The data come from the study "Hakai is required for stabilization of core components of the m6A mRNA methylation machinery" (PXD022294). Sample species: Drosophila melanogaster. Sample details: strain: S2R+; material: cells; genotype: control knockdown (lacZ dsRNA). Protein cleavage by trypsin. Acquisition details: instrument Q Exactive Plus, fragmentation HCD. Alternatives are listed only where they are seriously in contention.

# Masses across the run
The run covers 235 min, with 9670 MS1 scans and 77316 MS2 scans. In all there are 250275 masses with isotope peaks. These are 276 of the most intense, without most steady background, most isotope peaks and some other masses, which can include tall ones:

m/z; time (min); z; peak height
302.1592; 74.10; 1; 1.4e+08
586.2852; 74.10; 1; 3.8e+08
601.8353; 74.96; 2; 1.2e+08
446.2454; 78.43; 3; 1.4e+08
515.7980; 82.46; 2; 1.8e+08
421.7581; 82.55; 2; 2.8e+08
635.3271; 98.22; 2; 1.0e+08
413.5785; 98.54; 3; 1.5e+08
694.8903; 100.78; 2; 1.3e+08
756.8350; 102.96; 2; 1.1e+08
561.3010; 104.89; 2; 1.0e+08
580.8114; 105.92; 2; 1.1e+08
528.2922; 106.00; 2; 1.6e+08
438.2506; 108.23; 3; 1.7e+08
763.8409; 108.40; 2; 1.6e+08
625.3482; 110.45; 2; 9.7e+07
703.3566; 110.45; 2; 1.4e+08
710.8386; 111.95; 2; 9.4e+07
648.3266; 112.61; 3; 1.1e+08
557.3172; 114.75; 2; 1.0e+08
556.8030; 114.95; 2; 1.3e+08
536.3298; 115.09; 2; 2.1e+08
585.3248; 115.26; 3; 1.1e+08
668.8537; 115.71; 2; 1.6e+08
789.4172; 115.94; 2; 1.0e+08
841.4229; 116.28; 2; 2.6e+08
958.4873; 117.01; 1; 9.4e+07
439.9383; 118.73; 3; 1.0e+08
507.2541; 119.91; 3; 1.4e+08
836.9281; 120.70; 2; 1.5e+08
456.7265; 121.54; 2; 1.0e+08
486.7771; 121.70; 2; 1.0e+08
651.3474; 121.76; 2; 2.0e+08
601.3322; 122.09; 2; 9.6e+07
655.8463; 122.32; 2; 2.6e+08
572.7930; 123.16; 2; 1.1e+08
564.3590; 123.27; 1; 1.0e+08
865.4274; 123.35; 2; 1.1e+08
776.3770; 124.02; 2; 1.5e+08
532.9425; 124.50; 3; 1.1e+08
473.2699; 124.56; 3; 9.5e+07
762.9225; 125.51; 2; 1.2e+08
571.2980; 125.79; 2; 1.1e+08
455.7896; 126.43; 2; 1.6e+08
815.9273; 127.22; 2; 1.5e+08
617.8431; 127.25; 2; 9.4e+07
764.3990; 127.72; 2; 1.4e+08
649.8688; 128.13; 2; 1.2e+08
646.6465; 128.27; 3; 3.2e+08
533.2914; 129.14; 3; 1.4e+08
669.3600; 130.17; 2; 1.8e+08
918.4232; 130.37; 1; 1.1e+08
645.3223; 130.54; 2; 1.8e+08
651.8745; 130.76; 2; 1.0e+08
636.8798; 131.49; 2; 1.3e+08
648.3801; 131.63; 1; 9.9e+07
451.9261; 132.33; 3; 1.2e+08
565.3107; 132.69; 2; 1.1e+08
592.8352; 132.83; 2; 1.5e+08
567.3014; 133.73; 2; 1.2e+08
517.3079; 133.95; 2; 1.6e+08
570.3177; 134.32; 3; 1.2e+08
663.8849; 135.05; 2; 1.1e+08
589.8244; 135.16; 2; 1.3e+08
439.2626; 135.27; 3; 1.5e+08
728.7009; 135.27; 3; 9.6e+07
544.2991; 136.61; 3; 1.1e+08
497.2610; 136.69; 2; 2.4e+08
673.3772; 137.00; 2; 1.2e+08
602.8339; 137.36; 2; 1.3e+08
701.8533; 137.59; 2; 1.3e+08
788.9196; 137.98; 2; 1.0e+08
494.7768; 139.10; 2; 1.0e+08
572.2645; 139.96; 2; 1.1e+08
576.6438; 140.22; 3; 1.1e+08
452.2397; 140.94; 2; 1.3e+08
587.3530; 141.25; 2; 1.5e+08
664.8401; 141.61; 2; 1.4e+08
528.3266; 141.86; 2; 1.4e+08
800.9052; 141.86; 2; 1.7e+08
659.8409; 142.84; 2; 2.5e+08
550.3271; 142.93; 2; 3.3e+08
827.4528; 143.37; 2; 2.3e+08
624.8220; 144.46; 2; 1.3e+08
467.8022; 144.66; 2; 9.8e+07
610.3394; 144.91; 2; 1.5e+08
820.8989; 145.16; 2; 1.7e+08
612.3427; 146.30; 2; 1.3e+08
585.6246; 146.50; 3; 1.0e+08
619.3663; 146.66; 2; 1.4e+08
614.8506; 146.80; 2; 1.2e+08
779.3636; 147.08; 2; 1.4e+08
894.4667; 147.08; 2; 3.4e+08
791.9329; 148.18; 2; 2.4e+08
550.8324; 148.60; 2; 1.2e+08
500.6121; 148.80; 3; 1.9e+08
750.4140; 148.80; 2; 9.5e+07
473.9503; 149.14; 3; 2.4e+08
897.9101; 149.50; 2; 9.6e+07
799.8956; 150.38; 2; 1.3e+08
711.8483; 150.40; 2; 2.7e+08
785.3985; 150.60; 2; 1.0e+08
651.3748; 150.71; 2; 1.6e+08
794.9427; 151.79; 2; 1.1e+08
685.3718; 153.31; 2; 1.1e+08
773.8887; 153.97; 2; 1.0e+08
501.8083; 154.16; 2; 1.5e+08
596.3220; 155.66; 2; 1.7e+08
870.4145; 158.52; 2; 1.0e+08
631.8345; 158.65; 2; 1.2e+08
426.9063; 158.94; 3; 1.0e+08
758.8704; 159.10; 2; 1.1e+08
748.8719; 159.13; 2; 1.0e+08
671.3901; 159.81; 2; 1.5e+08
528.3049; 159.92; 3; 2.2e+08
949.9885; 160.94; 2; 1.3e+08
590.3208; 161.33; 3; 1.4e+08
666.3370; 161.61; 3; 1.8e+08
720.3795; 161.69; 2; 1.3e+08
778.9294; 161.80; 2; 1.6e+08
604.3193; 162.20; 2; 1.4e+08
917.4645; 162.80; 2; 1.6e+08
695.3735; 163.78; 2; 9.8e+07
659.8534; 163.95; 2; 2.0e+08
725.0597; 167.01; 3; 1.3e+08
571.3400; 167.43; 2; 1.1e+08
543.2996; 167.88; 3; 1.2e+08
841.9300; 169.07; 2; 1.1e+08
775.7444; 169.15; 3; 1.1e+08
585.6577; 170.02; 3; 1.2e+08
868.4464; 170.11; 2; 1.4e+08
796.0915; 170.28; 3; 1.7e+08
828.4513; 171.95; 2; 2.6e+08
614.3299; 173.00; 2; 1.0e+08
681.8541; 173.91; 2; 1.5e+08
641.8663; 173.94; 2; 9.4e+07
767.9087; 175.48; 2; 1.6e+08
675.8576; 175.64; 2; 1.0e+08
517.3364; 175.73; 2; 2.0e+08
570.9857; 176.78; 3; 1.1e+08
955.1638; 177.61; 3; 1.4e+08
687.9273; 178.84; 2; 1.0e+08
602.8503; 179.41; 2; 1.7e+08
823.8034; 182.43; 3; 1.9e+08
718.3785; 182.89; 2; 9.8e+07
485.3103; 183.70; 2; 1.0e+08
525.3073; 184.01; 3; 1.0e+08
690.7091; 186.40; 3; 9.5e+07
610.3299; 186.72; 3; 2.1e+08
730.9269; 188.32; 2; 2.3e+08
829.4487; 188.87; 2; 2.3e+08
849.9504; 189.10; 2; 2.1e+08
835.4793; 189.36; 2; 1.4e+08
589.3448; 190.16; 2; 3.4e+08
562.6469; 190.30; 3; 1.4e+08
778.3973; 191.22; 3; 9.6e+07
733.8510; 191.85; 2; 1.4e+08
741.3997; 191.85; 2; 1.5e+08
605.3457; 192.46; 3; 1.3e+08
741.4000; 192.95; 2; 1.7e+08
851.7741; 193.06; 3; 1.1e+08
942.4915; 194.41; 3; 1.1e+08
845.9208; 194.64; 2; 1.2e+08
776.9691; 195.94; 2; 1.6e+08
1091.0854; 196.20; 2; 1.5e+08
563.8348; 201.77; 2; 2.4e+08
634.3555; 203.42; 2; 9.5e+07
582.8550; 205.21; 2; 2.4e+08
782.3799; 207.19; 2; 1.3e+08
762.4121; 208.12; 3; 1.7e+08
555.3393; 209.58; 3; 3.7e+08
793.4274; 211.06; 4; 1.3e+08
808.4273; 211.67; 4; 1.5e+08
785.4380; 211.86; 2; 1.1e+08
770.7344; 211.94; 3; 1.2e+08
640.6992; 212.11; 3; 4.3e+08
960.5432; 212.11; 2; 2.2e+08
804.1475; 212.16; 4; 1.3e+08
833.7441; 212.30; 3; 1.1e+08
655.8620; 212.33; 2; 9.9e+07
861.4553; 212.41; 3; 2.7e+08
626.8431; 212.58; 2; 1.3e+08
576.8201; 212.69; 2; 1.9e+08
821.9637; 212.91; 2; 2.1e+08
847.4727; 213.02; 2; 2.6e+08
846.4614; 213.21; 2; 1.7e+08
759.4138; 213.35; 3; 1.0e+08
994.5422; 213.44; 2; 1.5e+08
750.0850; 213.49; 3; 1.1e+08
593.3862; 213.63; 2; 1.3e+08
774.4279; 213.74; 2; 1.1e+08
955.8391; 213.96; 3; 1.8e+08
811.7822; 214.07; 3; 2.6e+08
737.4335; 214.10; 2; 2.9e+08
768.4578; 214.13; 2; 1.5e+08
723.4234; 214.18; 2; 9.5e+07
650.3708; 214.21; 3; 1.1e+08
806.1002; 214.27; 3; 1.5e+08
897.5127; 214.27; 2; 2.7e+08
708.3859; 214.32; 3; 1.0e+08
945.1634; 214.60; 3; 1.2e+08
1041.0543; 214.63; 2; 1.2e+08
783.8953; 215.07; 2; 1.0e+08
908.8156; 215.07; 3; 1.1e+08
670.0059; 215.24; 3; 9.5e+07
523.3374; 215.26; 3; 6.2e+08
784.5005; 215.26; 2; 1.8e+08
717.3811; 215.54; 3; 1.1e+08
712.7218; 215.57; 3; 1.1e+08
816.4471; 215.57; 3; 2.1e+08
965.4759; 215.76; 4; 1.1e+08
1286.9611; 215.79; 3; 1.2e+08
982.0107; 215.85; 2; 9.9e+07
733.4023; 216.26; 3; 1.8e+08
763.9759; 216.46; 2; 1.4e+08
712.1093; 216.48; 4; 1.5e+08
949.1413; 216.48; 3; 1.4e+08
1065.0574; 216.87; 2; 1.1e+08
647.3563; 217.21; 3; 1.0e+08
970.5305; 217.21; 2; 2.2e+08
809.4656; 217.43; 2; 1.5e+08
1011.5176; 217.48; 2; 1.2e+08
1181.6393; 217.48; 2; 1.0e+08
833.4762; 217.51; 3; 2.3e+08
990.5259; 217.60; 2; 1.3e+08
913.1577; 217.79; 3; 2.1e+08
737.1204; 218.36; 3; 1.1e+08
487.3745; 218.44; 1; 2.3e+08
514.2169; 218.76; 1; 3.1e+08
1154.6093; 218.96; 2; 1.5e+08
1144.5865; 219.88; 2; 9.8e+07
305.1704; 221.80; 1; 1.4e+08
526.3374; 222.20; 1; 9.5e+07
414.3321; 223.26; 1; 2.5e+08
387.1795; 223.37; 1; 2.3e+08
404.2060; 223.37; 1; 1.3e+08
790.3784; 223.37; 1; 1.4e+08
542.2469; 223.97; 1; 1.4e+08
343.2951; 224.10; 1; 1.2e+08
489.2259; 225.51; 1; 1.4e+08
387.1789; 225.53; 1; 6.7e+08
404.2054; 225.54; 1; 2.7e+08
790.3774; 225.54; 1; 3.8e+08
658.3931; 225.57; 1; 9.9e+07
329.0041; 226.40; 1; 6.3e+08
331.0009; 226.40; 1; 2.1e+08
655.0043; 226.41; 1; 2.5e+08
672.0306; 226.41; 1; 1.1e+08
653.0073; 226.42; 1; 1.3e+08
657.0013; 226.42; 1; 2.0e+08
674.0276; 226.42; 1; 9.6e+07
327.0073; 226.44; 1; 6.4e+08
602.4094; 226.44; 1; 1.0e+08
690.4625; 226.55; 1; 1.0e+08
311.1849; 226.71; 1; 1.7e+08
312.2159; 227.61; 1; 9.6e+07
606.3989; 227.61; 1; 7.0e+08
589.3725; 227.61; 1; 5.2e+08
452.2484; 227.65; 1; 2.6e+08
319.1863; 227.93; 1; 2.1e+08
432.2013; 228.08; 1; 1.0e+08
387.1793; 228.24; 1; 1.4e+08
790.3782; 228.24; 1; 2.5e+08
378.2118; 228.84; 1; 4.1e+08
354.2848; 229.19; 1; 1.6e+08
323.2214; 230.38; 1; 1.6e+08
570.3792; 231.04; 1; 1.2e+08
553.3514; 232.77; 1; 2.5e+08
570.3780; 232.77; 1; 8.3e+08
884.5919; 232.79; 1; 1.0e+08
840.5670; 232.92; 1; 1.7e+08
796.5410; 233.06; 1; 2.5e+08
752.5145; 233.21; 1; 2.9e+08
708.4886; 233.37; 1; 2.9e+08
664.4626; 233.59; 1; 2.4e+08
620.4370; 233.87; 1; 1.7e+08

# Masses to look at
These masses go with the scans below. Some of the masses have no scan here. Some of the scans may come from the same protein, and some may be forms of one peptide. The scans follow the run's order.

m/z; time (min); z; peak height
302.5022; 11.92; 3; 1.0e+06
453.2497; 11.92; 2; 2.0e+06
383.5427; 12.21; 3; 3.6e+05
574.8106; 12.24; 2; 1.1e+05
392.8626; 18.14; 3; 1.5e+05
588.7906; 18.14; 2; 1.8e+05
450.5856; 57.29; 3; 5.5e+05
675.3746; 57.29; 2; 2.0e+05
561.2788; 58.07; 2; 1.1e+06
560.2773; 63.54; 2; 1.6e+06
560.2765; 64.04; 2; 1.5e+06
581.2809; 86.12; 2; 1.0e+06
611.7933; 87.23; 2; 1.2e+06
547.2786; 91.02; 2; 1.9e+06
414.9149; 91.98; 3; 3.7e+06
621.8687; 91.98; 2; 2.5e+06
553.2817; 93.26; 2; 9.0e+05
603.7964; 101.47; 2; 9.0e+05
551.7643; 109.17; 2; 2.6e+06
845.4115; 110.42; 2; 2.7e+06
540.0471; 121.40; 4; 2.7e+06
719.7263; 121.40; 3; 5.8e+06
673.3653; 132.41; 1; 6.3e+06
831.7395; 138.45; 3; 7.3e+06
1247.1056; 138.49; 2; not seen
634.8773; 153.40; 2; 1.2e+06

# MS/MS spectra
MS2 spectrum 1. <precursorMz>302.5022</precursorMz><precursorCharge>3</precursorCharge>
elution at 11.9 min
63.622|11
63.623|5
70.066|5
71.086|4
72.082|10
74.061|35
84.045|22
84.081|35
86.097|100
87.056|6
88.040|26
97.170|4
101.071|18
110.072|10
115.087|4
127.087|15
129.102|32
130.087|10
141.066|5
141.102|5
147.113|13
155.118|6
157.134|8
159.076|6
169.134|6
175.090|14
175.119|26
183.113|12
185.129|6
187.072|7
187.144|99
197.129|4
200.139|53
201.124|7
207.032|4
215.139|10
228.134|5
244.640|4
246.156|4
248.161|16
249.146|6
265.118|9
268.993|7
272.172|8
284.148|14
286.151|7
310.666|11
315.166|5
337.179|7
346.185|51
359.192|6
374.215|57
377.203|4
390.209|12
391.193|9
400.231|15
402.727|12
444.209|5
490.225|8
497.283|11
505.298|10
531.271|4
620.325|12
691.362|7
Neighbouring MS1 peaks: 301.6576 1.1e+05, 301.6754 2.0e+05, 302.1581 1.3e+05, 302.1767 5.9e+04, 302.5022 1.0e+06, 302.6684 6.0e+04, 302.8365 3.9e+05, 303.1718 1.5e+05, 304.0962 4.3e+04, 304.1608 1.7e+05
Possible identities:
1. TIADKETK | confident
From: Nucleoprotein TPR (Mgtor, A1Z8P9)
Identified fragments: 86.097 = imm L/I, 187.144 = a2, 346.185 = y6++, 84.081 = imm K-NH3, 74.061 = y1++, 129.102 = y1-H2O, 88.040 = imm D, 84.045 = imm E-H2O, 248.161 = y2, 147.113 = y1, 402.727 = y7++, 620.325 = y5, 310.666 = y5++, 215.139 = b2, 505.298 = y4, 130.087 = y1-NH3, 157.134 = internal IA-CO, 337.179 = y6-H2O++, 691.362 = y6, 187.072 = internal AD, 359.192 = y3-H2O, 159.076 = internal AD-CO, 185.129 = internal IA, 444.209 = internal ADKE, 315.166 = internal ADK, 197.129 = b2-H2O, 377.203 = y3, 244.640 = y4-NH3++

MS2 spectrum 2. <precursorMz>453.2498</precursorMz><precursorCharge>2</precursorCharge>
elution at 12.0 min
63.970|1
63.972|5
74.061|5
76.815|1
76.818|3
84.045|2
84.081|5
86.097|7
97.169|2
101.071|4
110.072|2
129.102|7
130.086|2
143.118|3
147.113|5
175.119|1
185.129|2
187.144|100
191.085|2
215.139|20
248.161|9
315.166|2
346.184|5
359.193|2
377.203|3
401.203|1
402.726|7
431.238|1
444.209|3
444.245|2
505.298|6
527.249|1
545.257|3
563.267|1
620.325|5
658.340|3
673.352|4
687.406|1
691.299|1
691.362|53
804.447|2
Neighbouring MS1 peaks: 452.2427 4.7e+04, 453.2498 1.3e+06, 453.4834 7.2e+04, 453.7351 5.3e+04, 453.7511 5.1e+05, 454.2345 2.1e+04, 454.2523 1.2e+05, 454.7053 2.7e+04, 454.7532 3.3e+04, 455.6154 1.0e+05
The same neutral mass as scan 1, at another charge and at about the same time. Recurring here: scan 1's y1, y2, y3, y4, y5, y6, y6++ and y7++.
Possible identities:
1. TIADKETK | confident
From: Nucleoprotein TPR (Mgtor, A1Z8P9)
Identified fragments: 187.144 = a2, 691.362 = y6, 215.139 = b2, 248.161 = y2, 129.102 = y1-H2O, 402.726 = y7++, 86.097 = imm L/I, 505.298 = y4, 346.184 = y6++, 74.061 = a1, 620.325 = y5, 147.113 = y1, 84.081 = imm K-NH3, 673.352 = y6-H2O, 658.340 = b6, 444.209 = internal ADKE, 377.203 = y3, 315.166 = internal ADK, 130.086 = y1-NH3, 185.129 = internal IA, 359.193 = y3-H2O, 444.245 = precursor-H2O++, 84.045 = imm E-H2O, 804.447 = y7, 401.203 = b4

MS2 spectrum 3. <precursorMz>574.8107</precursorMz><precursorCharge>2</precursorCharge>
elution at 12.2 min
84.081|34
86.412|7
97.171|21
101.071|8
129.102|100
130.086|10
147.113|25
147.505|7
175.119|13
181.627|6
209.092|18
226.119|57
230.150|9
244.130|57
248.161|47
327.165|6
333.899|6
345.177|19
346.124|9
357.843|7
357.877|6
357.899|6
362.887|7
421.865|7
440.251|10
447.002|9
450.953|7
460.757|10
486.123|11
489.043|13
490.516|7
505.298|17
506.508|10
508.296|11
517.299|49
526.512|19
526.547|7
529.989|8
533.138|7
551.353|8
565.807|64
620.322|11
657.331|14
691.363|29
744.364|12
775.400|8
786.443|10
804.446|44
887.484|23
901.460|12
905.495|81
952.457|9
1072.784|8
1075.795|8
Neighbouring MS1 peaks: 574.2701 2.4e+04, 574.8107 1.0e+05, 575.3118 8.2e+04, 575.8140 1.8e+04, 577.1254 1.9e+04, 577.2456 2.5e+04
Relative to scan 2, the neutral mass is about 243.12 Da heavier. Shared peaks include that scan's y1, y2, y4, y5, y6 and y7. Shifted by that mass: scan 2's b6 to 901.460 (b8 here).
Possible identities:
1. DKTIADKETK | confident
From: Nucleoprotein TPR (Mgtor, A1Z8P9)
Identified fragments: 129.102 = y1-H2O, 905.495 = y8, 565.807 = precursor-H2O++, 244.130 = b2, 226.119 = b2-H2O, 517.299 = y9++, 248.161 = y2, 804.446 = y7, 84.081 = imm K-NH3, 691.363 = y6, 147.113 = y1, 887.484 = y8-H2O, 345.177 = b3, 505.298 = y4, 901.460 = b8, 508.296 = y9-H2O++, 620.322 = y5, 130.086 = y1-NH3, 440.251 = b4-H2O, 786.443 = y7-H2O, 230.150 = y2-H2O, 327.165 = b3-H2O

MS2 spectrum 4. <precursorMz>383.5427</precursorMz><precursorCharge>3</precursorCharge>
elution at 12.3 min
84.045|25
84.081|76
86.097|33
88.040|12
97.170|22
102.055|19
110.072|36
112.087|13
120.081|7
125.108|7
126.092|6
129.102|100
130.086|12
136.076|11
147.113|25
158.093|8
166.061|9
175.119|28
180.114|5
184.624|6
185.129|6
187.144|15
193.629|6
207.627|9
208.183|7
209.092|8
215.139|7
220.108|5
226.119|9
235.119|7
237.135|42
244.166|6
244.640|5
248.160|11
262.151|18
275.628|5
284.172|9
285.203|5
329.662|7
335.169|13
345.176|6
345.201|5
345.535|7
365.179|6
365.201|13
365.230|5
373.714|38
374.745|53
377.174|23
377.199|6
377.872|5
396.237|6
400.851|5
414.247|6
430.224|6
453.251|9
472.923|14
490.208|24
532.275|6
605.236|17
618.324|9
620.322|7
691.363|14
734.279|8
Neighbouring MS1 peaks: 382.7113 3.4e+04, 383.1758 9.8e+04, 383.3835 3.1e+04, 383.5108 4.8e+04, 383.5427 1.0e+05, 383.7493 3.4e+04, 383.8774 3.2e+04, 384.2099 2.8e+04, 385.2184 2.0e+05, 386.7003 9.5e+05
Same neutral mass as scan 3, in a different charge state and at about the same time. The peaks in common include scan 3's b3, y1, y2, y5 and y6.
Possible identities:
1. DKTIADKETK | confident
From: Nucleoprotein TPR (Mgtor, A1Z8P9)
Identified fragments: 129.102 = y1-H2O, 84.081 = imm K-NH3, 86.097 = imm L/I, 147.113 = y1, 84.045 = imm E-H2O, 102.055 = imm E, 691.363 = y6, 130.086 = y1-NH3, 88.040 = a1, 248.160 = y2, 453.251 = y8++, 226.119 = b2-H2O, 620.322 = y5, 377.199 = y3, 345.176 = b3, 345.201 = y9+++, 244.640 = y4-NH3++, 377.872 = precursor-NH3+++

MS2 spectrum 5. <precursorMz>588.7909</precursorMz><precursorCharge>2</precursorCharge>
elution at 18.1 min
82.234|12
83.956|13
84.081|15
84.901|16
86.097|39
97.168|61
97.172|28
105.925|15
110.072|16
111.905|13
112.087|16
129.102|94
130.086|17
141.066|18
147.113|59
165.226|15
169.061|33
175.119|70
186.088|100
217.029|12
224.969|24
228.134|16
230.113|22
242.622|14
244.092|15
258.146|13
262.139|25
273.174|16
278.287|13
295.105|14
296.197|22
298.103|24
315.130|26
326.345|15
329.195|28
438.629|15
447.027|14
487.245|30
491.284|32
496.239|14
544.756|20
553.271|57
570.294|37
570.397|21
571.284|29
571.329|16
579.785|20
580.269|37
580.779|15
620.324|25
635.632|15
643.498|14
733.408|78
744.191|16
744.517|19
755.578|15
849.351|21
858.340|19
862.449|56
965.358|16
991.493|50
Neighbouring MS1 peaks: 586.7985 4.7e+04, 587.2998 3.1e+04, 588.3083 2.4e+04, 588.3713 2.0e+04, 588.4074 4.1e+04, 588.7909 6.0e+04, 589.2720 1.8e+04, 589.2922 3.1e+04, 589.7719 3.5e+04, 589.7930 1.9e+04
Possible identities:
1. ANEELETKDK | confident
From: Nucleoprotein TPR (Mgtor, A1Z8P9)
Identified fragments: 186.088 = b2, 129.102 = y1-H2O, 733.408 = y6, 147.113 = y1, 553.271 = y9++, 862.449 = y7, 991.493 = y8, 86.097 = imm L/I, 169.061 = b2-NH3, 491.284 = y4, 487.245 = y8-H2O++, 315.130 = b3, 262.139 = y2, 620.324 = y5, 298.103 = b3-NH3, 579.785 = precursor-H2O++, 544.756 = y9-NH3++, 130.086 = y1-NH3, 244.092 = internal NE, 84.081 = imm K-NH3

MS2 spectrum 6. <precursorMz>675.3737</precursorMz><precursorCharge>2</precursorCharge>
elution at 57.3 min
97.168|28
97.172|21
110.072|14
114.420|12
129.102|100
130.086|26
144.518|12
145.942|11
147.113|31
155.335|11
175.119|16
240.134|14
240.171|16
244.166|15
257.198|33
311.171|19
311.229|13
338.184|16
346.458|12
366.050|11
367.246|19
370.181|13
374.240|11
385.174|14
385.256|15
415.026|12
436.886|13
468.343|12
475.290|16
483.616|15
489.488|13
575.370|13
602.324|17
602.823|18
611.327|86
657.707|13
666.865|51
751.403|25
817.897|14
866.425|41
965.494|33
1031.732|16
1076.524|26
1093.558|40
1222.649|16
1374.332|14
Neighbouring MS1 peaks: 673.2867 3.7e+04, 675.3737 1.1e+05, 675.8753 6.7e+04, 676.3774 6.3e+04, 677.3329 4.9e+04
Possible identities:
1. KKQVDEFTNLK | confident
From: Nucleoprotein TPR (Mgtor, A1Z8P9)
Identified fragments: 129.102 = y1-H2O, 611.327 = y10++, 666.865 = precursor-NH3++, 866.425 = y7, 1093.558 = y9, 965.494 = y8, 257.198 = b2, 147.113 = y1, 130.086 = y1-NH3, 1076.524 = y9-NH3, 751.403 = y6, 367.246 = b3-H2O, 602.823 = y10-NH3++, 602.324 = b10++, 240.171 = b2-NH3, 475.290 = y4, 385.256 = b3, 374.240 = y3

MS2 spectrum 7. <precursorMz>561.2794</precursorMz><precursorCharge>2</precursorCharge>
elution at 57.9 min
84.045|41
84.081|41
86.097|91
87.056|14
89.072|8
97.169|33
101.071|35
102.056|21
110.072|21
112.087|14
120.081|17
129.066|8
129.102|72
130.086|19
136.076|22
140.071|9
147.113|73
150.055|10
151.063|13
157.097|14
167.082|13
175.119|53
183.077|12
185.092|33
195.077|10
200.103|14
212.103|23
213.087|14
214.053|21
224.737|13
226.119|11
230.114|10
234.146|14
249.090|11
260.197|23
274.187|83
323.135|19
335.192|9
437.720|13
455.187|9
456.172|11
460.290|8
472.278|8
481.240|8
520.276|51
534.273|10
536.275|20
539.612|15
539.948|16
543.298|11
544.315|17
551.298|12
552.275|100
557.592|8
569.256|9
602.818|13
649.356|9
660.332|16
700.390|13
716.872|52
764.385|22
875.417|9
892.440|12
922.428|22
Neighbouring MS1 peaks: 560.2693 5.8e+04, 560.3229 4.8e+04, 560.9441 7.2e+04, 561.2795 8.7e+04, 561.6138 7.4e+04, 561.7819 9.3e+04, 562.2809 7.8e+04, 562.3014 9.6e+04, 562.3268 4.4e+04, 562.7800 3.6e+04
Possible identities:
1. QTQDIM(+15.99)ELK | confident
From: Nucleoprotein TPR (Mgtor, A1Z8P9)
Identified fragments: 552.275 = precursor-H2O++, 86.097 = imm L/I, 147.113 = y1, 129.102 = y1-H2O, 84.045 = imm E-H2O, 84.081 = imm K-NH3, 101.071 = a1, 212.103 = b2-H2O, 260.197 = y2, 764.385 = y6, 102.056 = imm E, 536.275 = y4, 130.086 = y1-NH3, 213.087 = b2-NH3, 437.720 = y7-H2O++, 700.390 = y6-CH4SO, 892.440 = y7, 456.172 = b4-NH3, 230.114 = b2, 455.187 = b4-H2O, 569.256 = b5-NH3, 649.356 = y5, 875.417 = y7-NH3, 472.278 = y4-CH4SO

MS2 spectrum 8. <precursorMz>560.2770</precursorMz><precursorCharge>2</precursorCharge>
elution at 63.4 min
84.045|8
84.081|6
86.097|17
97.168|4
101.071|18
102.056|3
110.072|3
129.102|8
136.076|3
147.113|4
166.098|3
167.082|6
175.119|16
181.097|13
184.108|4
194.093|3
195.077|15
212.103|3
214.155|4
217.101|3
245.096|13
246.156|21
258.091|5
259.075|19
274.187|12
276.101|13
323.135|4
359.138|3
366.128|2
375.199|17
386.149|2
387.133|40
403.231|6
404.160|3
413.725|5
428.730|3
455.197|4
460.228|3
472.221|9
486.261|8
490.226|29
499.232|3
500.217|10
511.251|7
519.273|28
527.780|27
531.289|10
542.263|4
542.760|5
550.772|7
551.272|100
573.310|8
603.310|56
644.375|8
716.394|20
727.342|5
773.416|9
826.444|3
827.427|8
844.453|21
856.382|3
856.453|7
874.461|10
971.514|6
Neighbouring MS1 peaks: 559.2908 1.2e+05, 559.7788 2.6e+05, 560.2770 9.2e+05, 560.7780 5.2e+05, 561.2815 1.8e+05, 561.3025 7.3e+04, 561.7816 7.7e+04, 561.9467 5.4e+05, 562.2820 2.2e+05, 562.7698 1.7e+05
Possible identities:
1. QM(+15.99)QILDEAR | confident
From: Nucleoprotein TPR (Mgtor, A1Z8P9)
Identified fragments: 551.272 = precursor-H2O++, 603.310 = y5, 387.133 = b3-NH3, 490.226 = y4, 246.156 = y2, 844.453 = y7, 716.394 = y6, 259.075 = b2-NH3, 101.071 = a1, 86.097 = imm L/I, 375.199 = y3, 175.119 = y1, 276.101 = b2, 500.217 = b4-NH3, 84.045 = imm E-H2O, 827.427 = y7-NH3, 258.091 = b2-H2O, 727.342 = b6-H2O, 413.725 = y7-H2O++, 856.382 = b7-H2O, 212.103 = b2-CH4SO, 826.444 = y7-H2O, 499.232 = b4-H2O, 404.160 = b3, 102.056 = imm E, 386.149 = b3-H2O

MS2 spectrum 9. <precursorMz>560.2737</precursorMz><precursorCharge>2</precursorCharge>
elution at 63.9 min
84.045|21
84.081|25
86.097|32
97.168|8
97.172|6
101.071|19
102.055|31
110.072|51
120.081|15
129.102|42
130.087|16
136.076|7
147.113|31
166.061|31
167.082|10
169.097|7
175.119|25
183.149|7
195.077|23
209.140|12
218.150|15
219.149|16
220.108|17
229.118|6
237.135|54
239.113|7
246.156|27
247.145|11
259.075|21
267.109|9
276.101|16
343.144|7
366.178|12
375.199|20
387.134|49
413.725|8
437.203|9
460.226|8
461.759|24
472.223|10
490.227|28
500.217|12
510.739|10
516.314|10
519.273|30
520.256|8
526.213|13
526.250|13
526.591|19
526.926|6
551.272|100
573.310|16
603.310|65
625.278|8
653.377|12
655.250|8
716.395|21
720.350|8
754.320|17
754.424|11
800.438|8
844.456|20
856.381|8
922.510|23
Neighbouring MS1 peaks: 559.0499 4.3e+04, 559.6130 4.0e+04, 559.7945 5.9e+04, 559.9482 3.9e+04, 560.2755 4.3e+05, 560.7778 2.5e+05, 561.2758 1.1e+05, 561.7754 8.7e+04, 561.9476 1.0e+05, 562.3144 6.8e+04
The same precursor as scan 8 and at about the same time. Recurring here: scan 8's b2, y1, y2, y3, y4, y5, y6 and y7.
Possible identities:
1. QM(+15.99)QILDEAR | fairly confident
From: Nucleoprotein TPR (Mgtor, A1Z8P9)
Identified fragments: 551.272 = precursor-H2O++, 603.310 = y5, 387.134 = b3-NH3, 86.097 = imm L/I, 102.055 = imm E, 490.227 = y4, 246.156 = y2, 175.119 = y1, 259.075 = b2-NH3, 716.395 = y6, 84.045 = imm E-H2O, 844.456 = y7, 375.199 = y3, 101.071 = a1, 276.101 = b2, 500.217 = b4-NH3, 413.725 = y7-H2O++, 856.381 = b7-H2O

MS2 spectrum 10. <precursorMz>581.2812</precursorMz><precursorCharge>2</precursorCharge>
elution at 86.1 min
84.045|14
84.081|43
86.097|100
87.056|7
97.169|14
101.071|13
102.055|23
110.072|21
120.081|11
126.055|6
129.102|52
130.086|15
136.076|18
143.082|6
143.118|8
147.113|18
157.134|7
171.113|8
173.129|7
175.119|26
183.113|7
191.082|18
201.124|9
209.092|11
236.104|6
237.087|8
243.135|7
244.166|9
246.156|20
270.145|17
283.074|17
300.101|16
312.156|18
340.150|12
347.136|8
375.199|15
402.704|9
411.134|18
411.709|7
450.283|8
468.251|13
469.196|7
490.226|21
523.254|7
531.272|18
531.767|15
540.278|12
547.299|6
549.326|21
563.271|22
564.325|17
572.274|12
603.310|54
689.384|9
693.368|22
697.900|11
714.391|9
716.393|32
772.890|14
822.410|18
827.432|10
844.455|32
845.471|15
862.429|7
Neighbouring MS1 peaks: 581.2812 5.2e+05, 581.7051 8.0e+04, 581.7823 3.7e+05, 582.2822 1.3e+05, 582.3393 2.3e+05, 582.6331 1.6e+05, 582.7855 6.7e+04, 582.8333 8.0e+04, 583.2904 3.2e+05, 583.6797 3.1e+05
Compared with scan 8, this peptide measures about 42.01 Da heavier. Recurring here: that scan's y1, y2, y3, y4, y5, y6 and y7.
Possible identities:
1. (+42.01)-QM(+15.99)QILDEAR | fairly confident
From: Nucleoprotein TPR (Mgtor, A1Z8P9)
Identified fragments: 86.097 = imm L/I, 603.310 = y5, 716.393 = y6, 844.455 = y7, 175.119 = y1, 102.055 = imm E, 490.226 = y4, 246.156 = y2, 300.101 = b2-H2O, 375.199 = y3, 84.045 = imm E-H2O, 101.071 = imm Q, 572.274 = precursor-H2O++, 827.432 = y7-NH3, 143.082 = a1

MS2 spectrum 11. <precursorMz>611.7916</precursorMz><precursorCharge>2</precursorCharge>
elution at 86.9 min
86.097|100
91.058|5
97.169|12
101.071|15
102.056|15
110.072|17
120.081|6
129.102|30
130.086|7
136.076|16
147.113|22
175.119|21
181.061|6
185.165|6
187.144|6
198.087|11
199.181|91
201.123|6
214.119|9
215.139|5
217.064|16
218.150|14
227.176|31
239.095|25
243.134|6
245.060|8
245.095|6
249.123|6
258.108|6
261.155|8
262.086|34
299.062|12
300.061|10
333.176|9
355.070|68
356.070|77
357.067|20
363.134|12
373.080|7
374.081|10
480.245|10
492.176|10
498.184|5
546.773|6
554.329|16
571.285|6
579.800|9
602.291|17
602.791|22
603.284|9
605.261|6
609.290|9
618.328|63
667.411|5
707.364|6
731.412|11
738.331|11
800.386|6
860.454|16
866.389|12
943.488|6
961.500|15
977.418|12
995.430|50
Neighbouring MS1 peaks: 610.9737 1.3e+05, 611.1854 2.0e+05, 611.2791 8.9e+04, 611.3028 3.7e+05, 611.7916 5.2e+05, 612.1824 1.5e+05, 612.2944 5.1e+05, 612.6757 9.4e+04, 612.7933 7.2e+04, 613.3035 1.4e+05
Possible identities:
1. M(+15.99)NTEIPM(+15.99)LNK | confident
From: Nucleoprotein TPR (Mgtor, A1Z8P9)
Identified fragments: 86.097 = imm L/I, 618.328 = y5, 262.086 = b2, 129.102 = y1-H2O, 602.791 = precursor-H2O++, 147.113 = y1, 554.329 = y5-CH4SO, 860.454 = y7, 102.056 = imm E, 961.500 = y8, 363.134 = b3, 731.412 = y6, 198.087 = b2-CH4SO, 492.176 = b4, 603.284 = precursor-NH3++, 245.060 = b2-NH3, 261.155 = y2, 130.086 = y1-NH3, 605.261 = b5, 943.488 = y8-H2O, 667.411 = y6-CH4SO

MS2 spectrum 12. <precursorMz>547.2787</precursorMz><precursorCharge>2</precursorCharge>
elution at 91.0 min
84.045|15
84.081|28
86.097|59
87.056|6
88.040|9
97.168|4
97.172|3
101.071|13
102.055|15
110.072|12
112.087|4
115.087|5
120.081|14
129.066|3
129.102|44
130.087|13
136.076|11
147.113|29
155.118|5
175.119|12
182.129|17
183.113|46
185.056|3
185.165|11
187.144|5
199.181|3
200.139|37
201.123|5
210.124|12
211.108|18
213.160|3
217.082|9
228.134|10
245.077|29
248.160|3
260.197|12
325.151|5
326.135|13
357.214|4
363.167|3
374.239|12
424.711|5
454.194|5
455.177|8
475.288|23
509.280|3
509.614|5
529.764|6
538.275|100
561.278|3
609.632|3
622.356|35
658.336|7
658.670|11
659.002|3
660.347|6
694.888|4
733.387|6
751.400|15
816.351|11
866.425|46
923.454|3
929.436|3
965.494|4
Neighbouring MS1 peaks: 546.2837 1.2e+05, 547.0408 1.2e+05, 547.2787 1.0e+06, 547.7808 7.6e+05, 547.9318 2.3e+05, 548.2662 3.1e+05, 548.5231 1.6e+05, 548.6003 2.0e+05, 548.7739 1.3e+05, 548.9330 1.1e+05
Relative to scan 6, the neutral mass is about 256.19 Da lighter. Recurring here: scan 6's y1, y3, y4, y6, y7 and y8.
Possible identities:
1. QVDEFTNLK | confident
From: Nucleoprotein TPR (Mgtor, A1Z8P9)
Identified fragments: 538.275 = precursor-H2O++, 86.097 = imm L/I, 866.425 = y7, 129.102 = y1-H2O, 200.139 = a2, 622.356 = y5, 245.077 = internal DE, 147.113 = y1, 84.081 = imm K-NH3, 475.288 = y4, 211.108 = b2-NH3, 102.055 = imm E, 84.045 = imm E-H2O, 751.400 = y6, 120.081 = imm F, 130.087 = y1-NH3, 101.071 = a1, 326.135 = b3-NH3, 374.239 = y3, 260.197 = y2, 210.124 = b2-H2O, 816.351 = b7-H2O, 228.134 = b2, 88.040 = imm D, 217.082 = internal DE-CO, 455.177 = b4-NH3, 733.387 = y6-H2O, 87.056 = imm N, 325.151 = b3-H2O, 424.711 = y7-H2O++, 454.194 = b4-H2O, 357.214 = y3-NH3, 965.494 = y8, 363.167 = internal FTN, 929.436 = b8-H2O

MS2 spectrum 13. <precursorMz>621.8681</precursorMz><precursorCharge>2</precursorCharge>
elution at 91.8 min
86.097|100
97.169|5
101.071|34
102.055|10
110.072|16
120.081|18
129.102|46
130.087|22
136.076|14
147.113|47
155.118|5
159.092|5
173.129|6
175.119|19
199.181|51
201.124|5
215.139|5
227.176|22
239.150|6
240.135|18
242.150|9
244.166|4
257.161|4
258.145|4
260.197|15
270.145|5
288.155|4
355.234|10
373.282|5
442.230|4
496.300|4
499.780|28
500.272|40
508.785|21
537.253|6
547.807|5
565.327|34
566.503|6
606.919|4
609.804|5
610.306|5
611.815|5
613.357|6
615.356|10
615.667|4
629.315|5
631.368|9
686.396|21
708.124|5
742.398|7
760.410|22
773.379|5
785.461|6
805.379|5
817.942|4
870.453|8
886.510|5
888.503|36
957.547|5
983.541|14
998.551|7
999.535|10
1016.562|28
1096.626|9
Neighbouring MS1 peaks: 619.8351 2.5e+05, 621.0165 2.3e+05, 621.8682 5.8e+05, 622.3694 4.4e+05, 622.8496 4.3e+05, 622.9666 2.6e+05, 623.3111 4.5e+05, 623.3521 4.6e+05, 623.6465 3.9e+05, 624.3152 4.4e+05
Possible identities:
1. LLQKEEELLK | confident
From: Nucleoprotein TPR (Mgtor, A1Z8P9)
Identified fragments: 86.097 = imm L/I, 199.181 = a2, 147.113 = y1, 129.102 = y1-H2O, 500.272 = y8-NH3++, 888.503 = y7, 101.071 = imm Q, 565.327 = y9++, 1016.562 = y8, 499.780 = y8-H2O++, 227.176 = b2, 130.087 = y1-NH3, 760.410 = y6, 508.785 = y8++, 240.135 = internal KE-H2O, 260.197 = y2, 983.541 = b8, 355.234 = b3, 102.055 = imm E, 999.535 = y8-NH3, 1096.626 = b9, 242.150 = internal LQ, 631.368 = y5, 870.453 = b7, 742.398 = y6-H2O, 998.551 = y8-H2O, 613.357 = precursor-NH3++, 373.282 = y3, 257.161 = internal QK, 258.145 = internal KE

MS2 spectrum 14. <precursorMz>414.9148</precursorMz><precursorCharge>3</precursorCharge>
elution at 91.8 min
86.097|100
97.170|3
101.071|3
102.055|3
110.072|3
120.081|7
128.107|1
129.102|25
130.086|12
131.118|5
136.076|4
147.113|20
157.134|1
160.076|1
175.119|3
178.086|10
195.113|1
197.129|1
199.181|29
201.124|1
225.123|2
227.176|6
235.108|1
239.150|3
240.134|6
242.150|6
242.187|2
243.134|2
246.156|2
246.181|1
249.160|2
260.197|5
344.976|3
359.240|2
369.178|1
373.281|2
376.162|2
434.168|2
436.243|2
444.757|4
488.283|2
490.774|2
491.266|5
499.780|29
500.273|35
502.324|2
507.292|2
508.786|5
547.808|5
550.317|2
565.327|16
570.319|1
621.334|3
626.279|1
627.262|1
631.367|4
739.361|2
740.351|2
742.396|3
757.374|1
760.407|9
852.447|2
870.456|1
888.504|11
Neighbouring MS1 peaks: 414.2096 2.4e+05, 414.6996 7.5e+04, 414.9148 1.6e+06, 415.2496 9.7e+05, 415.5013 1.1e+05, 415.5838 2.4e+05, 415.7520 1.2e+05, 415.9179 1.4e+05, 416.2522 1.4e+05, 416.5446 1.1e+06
Same neutral mass as scan 13, at another charge and at about the same time. Recurring here: scan 13's y1, y2, y3, y5, y6, y7, y8++ and y9++.
Possible identities:
1. LLQKEEELLK | confident
From: Nucleoprotein TPR (Mgtor, A1Z8P9)
Identified fragments: 86.097 = imm L/I, 500.273 = y8-NH3++, 499.780 = y8-H2O++, 199.181 = a2, 129.102 = y1-H2O, 147.113 = y1, 565.327 = y9++, 130.086 = y1-NH3, 888.504 = y7, 760.407 = y6, 242.150 = internal LQ, 227.176 = b2, 508.786 = y8++, 260.197 = y2, 631.367 = y5, 444.757 = y7++, 101.071 = imm Q, 102.055 = imm E, 742.396 = y6-H2O, 225.123 = internal EL-H2O, 373.281 = y3, 436.243 = y7-NH3++, 502.324 = y4, 243.134 = internal EL, 242.187 = y2-H2O, 852.447 = b7-H2O, 870.456 = b7

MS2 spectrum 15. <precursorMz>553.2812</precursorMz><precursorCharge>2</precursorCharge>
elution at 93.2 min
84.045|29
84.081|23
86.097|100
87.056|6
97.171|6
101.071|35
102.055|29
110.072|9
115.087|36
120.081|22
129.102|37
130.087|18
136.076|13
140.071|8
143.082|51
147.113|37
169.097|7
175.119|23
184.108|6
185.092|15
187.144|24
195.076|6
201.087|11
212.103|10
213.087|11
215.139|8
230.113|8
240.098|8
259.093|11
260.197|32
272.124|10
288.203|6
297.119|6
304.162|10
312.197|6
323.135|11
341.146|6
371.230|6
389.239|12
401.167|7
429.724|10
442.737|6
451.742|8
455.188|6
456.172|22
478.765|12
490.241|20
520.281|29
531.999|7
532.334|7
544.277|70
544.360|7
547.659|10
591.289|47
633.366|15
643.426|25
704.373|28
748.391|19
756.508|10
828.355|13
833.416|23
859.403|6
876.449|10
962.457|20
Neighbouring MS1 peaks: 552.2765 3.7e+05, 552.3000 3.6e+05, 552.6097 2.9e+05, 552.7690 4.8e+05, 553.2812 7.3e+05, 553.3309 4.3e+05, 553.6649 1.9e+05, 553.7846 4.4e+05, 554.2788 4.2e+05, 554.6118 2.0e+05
Against scan 7, the neutral mass is about 16.00 Da lighter. Shared peaks include that scan's b2, y1 and y2. Shifted by that mass: that scan's y4 to 520.281, y5 to 633.366, y6 to 748.391, y7 to 876.449.
Possible identities:
1. QTQDIMELK | confident
From: Nucleoprotein TPR (Mgtor, A1Z8P9)
Identified fragments: 86.097 = imm L/I, 544.277 = precursor-H2O++, 129.102 = y1-H2O, 147.113 = y1, 101.071 = a1, 260.197 = y2, 84.045 = imm E-H2O, 102.055 = imm E, 520.281 = y4, 84.081 = imm K-NH3, 456.172 = b4-NH3, 748.391 = y6, 130.087 = y1-NH3, 633.366 = y5, 828.355 = b7-H2O, 389.239 = y3, 213.087 = b2-NH3, 876.449 = y7, 429.724 = y7-H2O++, 212.103 = b2-H2O, 230.113 = b2, 371.230 = y3-H2O, 341.146 = b3-NH3, 455.188 = b4-H2O

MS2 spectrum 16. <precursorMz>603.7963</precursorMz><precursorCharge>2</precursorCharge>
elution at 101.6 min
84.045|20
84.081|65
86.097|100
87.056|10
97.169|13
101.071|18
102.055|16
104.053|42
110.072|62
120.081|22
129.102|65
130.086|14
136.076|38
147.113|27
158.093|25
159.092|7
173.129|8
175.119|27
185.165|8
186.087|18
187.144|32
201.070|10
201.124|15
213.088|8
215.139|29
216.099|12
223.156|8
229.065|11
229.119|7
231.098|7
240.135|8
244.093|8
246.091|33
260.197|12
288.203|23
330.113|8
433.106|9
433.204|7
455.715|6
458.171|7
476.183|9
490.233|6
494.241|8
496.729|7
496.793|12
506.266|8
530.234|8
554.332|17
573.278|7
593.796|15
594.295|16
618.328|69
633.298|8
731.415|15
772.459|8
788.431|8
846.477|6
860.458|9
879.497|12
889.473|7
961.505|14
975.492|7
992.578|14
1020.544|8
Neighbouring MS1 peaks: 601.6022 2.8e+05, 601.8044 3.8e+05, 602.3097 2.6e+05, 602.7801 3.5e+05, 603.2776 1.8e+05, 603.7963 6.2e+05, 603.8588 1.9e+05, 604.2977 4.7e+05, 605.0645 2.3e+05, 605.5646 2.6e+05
Relative to scan 11, the neutral mass is about 15.99 Da lighter. Shared peaks include that scan's y1, y5, y6, y7 and y8. Shifted by that mass: scan 11's b2 to 246.091, b4 to 476.183.
Possible identities:
1. MNTEIPM(+15.99)LNK | confident
From: Nucleoprotein TPR (Mgtor, A1Z8P9)
Identified fragments: 86.097 = imm L/I, 618.328 = y5, 129.102 = y1-H2O, 84.081 = imm K-NH3, 104.053 = imm M, 246.091 = b2, 147.113 = y1, 84.045 = imm E-H2O, 554.332 = y5-CH4SO, 102.055 = imm E, 731.415 = y6, 961.505 = y8, 130.086 = y1-NH3, 229.065 = b2-NH3, 87.056 = imm N, 476.183 = b4, 860.458 = y7, 330.113 = b3-NH3, 458.171 = b4-H2O

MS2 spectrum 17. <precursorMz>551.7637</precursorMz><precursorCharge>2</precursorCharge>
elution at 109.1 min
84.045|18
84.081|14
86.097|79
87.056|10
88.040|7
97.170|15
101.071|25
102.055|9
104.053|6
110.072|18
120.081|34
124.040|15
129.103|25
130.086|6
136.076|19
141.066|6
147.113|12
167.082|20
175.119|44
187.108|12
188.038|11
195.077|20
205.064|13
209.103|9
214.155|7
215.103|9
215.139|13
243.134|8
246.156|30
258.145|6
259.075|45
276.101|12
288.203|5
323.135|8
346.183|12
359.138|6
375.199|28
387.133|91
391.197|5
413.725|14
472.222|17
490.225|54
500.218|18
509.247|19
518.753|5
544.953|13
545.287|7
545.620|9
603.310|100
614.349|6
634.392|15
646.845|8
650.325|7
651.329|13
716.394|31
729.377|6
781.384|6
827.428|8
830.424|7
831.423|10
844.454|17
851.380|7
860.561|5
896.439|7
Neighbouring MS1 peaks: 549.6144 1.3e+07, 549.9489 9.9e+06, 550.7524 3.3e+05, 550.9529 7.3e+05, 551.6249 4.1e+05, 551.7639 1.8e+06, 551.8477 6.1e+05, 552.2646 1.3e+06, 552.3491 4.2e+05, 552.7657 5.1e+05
Against scan 9, the neutral mass is about 17.02 Da lighter. Recurring here: scan 9's y1, y2, y3, y4, y5, y6 and y7. Shifted by that mass: that scan's b2 to 259.075.
Possible identities:
1. (-17.03)-QM(+15.99)QILDEAR | confident
From: Nucleoprotein TPR (Mgtor, A1Z8P9)
Identified fragments: 603.310 = y5, 387.133 = b3, 86.097 = imm L/I, 490.225 = y4, 259.075 = b2, 175.119 = y1, 716.394 = y6, 246.156 = y2, 375.199 = y3, 101.071 = imm Q, 195.077 = b2-CH4SO, 500.218 = b4, 84.045 = a1, 844.454 = y7, 472.222 = a4, 413.725 = y7-H2O++, 276.101 = internal M(+15.99)Q, 102.055 = imm E, 827.428 = y7-NH3, 323.135 = b3-CH4SO, 88.040 = imm D, 104.053 = imm M, 359.138 = a3

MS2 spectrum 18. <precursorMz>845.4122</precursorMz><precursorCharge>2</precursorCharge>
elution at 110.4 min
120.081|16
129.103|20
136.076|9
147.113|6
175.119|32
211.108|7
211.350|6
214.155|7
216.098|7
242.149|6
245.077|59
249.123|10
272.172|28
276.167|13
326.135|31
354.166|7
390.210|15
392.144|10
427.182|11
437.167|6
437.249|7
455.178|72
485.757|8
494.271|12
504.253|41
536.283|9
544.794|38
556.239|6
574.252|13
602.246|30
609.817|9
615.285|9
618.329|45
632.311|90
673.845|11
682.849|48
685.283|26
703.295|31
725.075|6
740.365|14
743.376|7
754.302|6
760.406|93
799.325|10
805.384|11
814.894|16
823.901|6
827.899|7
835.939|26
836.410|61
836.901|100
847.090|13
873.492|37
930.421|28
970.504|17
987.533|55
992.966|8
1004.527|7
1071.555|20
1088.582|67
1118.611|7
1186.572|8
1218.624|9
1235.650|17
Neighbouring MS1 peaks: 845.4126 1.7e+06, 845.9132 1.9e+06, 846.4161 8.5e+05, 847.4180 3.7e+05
Possible identities:
1. (-17.03)-QVDEFTNLKQNNTR | confident
From: Nucleoprotein TPR (Mgtor, A1Z8P9)
Identified fragments: 836.901 = precursor-NH3++, 760.406 = y6, 632.311 = y5, 455.178 = b4, 1088.582 = y9, 836.410 = precursor-H2O++, 245.077 = internal DE, 987.533 = y8, 682.849 = y11++, 618.329 = y10++, 504.253 = y4, 544.794 = y9++, 873.492 = y7, 175.119 = y1, 326.135 = b3, 703.295 = b6, 602.246 = b5, 930.421 = b8, 685.283 = b6-H2O, 1071.555 = y9-NH3, 1235.650 = y10, 970.504 = y8-NH3, 120.081 = imm F, 390.210 = y3, 740.365 = y12++, 574.252 = a5, 276.167 = y2, 494.271 = y8++, 673.845 = y11-H2O++, 427.182 = a4, 392.144 = internal DEF, 799.325 = b7-H2O, 249.123 = internal FT, 609.817 = y10-NH3++, 615.285 = y5-NH3, 536.283 = y9-NH3++, 1218.624 = y10-NH3, 1186.572 = b10, 485.757 = y8-NH3++, 211.108 = b2, 743.376 = y6-NH3, 216.098 = internal TN, 437.249 = y7++, 437.167 = b4-H2O

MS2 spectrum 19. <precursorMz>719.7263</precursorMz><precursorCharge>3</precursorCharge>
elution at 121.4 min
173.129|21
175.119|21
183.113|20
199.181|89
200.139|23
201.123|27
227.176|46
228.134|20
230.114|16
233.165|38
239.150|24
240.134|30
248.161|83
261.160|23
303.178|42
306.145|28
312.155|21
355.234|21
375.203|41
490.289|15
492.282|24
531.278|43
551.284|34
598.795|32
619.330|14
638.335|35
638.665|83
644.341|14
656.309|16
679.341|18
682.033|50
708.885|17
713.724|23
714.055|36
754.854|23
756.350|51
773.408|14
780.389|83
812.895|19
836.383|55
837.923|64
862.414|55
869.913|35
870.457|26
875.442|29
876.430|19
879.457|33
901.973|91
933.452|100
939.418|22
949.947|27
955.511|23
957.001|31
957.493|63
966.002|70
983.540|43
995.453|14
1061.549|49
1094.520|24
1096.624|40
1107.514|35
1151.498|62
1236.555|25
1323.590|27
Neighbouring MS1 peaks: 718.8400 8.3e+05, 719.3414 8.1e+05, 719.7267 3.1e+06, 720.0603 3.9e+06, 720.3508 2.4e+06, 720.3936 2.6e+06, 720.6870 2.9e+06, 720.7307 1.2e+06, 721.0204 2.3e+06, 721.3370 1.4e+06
Compared with scan 14, the neutral mass is about 914.43 Da heavier. The peaks in common include scan 14's b2 and b7. Shifted by that mass, divided by the ion's charge: scan 14's y1 to 1061.549 (y9 here), y7++ to 901.973 (y15++ here), y8++ to 966.002 (y16++ here).
Possible identities:
1. LLQKEEELLKANEELETK | confident
From: Nucleoprotein TPR (Mgtor, A1Z8P9)
Identified fragments: 933.452 = y8, 901.973 = y15++, 199.181 = a2, 248.161 = y2, 966.002 = y16++, 837.923 = y14++, 957.493 = y16-NH3++, 862.414 = y7, 682.033 = y17+++, 1061.549 = y9, 227.176 = b2, 531.278 = y9++, 983.540 = b8, 1096.624 = b9, 233.165 = b4-H2O++, 714.055 = precursor-NH3+++, 957.001 = y16-H2O++, 870.457 = b7, 955.511 = b16++, 200.139 = internal KA, 713.724 = precursor-H2O+++, 355.234 = b3, 708.885 = y12++, 490.289 = y4, 773.408 = y13++, 644.341 = y16+++, 619.330 = y5

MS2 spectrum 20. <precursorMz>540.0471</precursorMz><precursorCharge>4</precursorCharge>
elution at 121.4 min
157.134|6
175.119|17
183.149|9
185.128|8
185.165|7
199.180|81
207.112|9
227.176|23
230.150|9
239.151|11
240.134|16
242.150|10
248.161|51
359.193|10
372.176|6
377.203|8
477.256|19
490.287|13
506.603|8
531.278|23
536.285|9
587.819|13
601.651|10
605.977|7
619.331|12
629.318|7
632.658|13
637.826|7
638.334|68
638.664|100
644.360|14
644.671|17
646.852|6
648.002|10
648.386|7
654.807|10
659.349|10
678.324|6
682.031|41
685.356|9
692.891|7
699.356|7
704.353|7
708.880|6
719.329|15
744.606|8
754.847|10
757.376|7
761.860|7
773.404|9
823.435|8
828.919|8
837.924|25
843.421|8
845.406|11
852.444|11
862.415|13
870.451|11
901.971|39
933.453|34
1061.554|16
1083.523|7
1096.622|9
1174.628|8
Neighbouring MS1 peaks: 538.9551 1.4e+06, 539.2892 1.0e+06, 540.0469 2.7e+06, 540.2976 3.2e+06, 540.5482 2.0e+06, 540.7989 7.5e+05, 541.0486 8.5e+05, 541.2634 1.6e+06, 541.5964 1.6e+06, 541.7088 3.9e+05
Same neutral mass as scan 19, in a different charge state and at about the same time. Shared peaks include that scan's y8, y9, y9++, y12++, y13++, y14++, y15++ and y17+++.
Possible identities:
1. LLQKEEELLKANEELETK | confident
From: Nucleoprotein TPR (Mgtor, A1Z8P9)
Identified fragments: 199.180 = a2, 248.161 = y2, 682.031 = y17+++, 901.971 = y15++, 933.453 = y8, 837.924 = y14++, 531.278 = y9++, 227.176 = b2, 1061.554 = y9, 644.360 = y11++, 862.415 = y7, 587.819 = y10++, 490.287 = y4, 619.331 = y5, 852.444 = b7-H2O, 870.451 = b7, 359.193 = y3-H2O, 601.651 = y15+++, 242.150 = internal LQ, 230.150 = y2-H2O, 773.404 = y13++, 1096.622 = b9, 828.919 = y14-H2O++, 377.203 = y3, 1174.628 = y10, 648.386 = b11++, 708.880 = y12++, 372.176 = internal EEL

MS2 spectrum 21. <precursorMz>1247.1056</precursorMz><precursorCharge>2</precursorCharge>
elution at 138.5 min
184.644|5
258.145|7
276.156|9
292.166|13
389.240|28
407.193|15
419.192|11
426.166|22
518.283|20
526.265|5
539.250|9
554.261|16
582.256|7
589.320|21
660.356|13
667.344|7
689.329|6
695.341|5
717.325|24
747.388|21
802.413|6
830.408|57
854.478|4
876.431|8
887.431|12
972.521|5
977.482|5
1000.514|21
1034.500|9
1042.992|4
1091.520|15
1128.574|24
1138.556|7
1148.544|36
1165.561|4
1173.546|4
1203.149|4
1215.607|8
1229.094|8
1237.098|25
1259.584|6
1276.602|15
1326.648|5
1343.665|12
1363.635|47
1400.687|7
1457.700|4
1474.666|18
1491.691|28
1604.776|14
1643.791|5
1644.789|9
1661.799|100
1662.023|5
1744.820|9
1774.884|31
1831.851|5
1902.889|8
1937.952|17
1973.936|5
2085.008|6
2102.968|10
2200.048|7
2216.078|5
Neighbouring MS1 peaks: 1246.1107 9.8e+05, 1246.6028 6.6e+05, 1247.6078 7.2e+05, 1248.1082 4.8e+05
Possible identities:
1. YKDFYIGLQSQGGGTESAAELEK selected as M+2 | confident
From: Nucleoprotein TPR (Mgtor, A1Z8P9)
Identified fragments: 1661.799 = y17, 830.408 = b6, 1363.635 = y14, 1148.544 = y12, 1774.884 = y18, 389.240 = y3, 1491.691 = y15, 1237.098 = precursor-H2O++, 1128.574 = b9, 717.325 = b5, 426.166 = internal DFY, 747.388 = y7, 1000.514 = b8, 589.320 = y5, 518.283 = y4, 1474.666 = y15-NH3, 1937.952 = y19, 554.261 = b4, 1276.602 = y13, 1091.520 = y11, 407.193 = b3, 1604.776 = y16, 292.166 = b2, 660.356 = y6, 887.431 = b7, 1343.665 = b11, 2102.968 = b20, 1034.500 = y10, 1744.820 = b16, 276.156 = y2, 539.250 = internal DFYI, 1644.789 = y17-H2O M+1, 1902.889 = b18, 1215.607 = b10, 876.431 = y8, 1400.687 = b12, 2200.048 = y21, 258.145 = y2-H2O, 689.329 = a5, 802.413 = a6, 2085.008 = y20, 1259.584 = y13-NH3, 1973.936 = b19, 972.521 = a8, 1643.791 = y17-H2O, 977.482 = y9, 526.265 = a4, 1831.851 = b17, 1326.648 = b11-NH3, 1457.700 = b13

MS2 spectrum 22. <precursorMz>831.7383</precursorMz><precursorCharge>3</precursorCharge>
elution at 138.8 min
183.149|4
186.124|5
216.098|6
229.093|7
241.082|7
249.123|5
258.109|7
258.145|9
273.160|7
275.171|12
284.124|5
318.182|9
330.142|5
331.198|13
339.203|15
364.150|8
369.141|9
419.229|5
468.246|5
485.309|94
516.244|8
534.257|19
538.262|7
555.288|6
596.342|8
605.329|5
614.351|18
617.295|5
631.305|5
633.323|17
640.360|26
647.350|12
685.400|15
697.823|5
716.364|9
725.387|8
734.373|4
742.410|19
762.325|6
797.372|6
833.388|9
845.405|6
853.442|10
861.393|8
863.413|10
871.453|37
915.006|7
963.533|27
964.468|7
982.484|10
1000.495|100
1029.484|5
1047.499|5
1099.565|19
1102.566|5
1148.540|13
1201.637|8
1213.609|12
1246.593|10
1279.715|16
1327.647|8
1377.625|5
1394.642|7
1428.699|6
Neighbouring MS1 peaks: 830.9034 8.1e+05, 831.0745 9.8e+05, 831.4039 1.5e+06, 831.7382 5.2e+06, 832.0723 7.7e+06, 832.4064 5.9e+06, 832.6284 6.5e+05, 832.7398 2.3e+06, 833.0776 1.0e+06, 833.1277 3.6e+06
Possible identities:
1. YKDFYIGLQSQGGGTESAAELEK selected as M+2 | tentative
From: Nucleoprotein TPR (Mgtor, A1Z8P9), if the peptide is right
Identified fragments: 1000.495 = b8, 1148.540 = y12, 982.484 = b8-H2O, 258.145 = y2-H2O

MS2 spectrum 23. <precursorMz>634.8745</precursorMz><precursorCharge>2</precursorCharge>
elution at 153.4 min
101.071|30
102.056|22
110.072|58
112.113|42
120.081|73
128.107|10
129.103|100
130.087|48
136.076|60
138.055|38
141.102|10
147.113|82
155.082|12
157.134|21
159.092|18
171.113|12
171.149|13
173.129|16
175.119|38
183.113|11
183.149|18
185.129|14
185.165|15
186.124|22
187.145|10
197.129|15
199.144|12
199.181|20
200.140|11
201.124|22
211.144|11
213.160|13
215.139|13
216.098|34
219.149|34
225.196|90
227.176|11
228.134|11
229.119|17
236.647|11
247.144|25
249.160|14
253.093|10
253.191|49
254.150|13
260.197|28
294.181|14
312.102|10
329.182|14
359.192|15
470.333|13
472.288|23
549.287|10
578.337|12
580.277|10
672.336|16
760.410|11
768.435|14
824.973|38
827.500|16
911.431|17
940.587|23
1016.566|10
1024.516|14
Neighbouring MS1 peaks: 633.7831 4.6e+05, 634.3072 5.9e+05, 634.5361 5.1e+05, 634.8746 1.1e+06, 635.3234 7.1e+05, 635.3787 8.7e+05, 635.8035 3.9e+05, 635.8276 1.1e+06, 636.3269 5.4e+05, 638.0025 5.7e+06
Possible identities: unassigned

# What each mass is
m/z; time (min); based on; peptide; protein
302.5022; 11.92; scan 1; TIADKETK; Mgtor
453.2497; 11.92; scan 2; TIADKETK; Mgtor
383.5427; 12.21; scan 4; DKTIADKETK; Mgtor
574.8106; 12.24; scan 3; DKTIADKETK; Mgtor
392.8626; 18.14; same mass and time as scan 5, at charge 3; ANEELETKDK; Mgtor
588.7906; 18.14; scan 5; ANEELETKDK; Mgtor
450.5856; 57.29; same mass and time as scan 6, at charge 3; KKQVDEFTNLK; Mgtor
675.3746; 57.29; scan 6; KKQVDEFTNLK; Mgtor
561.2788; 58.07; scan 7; QTQDIM(+15.99)ELK; Mgtor
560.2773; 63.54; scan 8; QM(+15.99)QILDEAR; Mgtor
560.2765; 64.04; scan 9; QM(+15.99)QILDEAR; Mgtor
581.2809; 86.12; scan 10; (+42.01)-QM(+15.99)QILDEAR; Mgtor
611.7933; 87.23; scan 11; M(+15.99)NTEIPM(+15.99)LNK; Mgtor
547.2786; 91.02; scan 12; QVDEFTNLK; Mgtor
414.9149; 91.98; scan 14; LLQKEEELLK; Mgtor
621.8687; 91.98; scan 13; LLQKEEELLK; Mgtor
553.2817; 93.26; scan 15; QTQDIMELK; Mgtor
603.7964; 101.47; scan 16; MNTEIPM(+15.99)LNK; Mgtor
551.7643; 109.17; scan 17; (-17.03)-QM(+15.99)QILDEAR; Mgtor
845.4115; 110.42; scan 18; (-17.03)-QVDEFTNLKQNNTR; Mgtor
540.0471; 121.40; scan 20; LLQKEEELLKANEELETK; Mgtor
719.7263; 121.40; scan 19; LLQKEEELLKANEELETK; Mgtor
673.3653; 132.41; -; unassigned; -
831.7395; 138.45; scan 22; YKDFYIGLQSQGGGTESAAELEK selected as M+2 (uncertain); Mgtor, if the peptide is right
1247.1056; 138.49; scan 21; YKDFYIGLQSQGGGTESAAELEK selected as M+2; Mgtor
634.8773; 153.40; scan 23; unassigned; -

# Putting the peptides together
- Scans 1, 2, 3, 4, 5, 6, 7, 8, 9, 10, 11, 12, 13, 14, 15, 16, 17, 18, 19, 20 and 21: 12 peptides of Nucleoprotein TPR (Mgtor, A1Z8P9). These scans cover residues 1396-1439, 1442-1469 and 1480-1502 of its 2346 residues. Scan 22 may belong here too.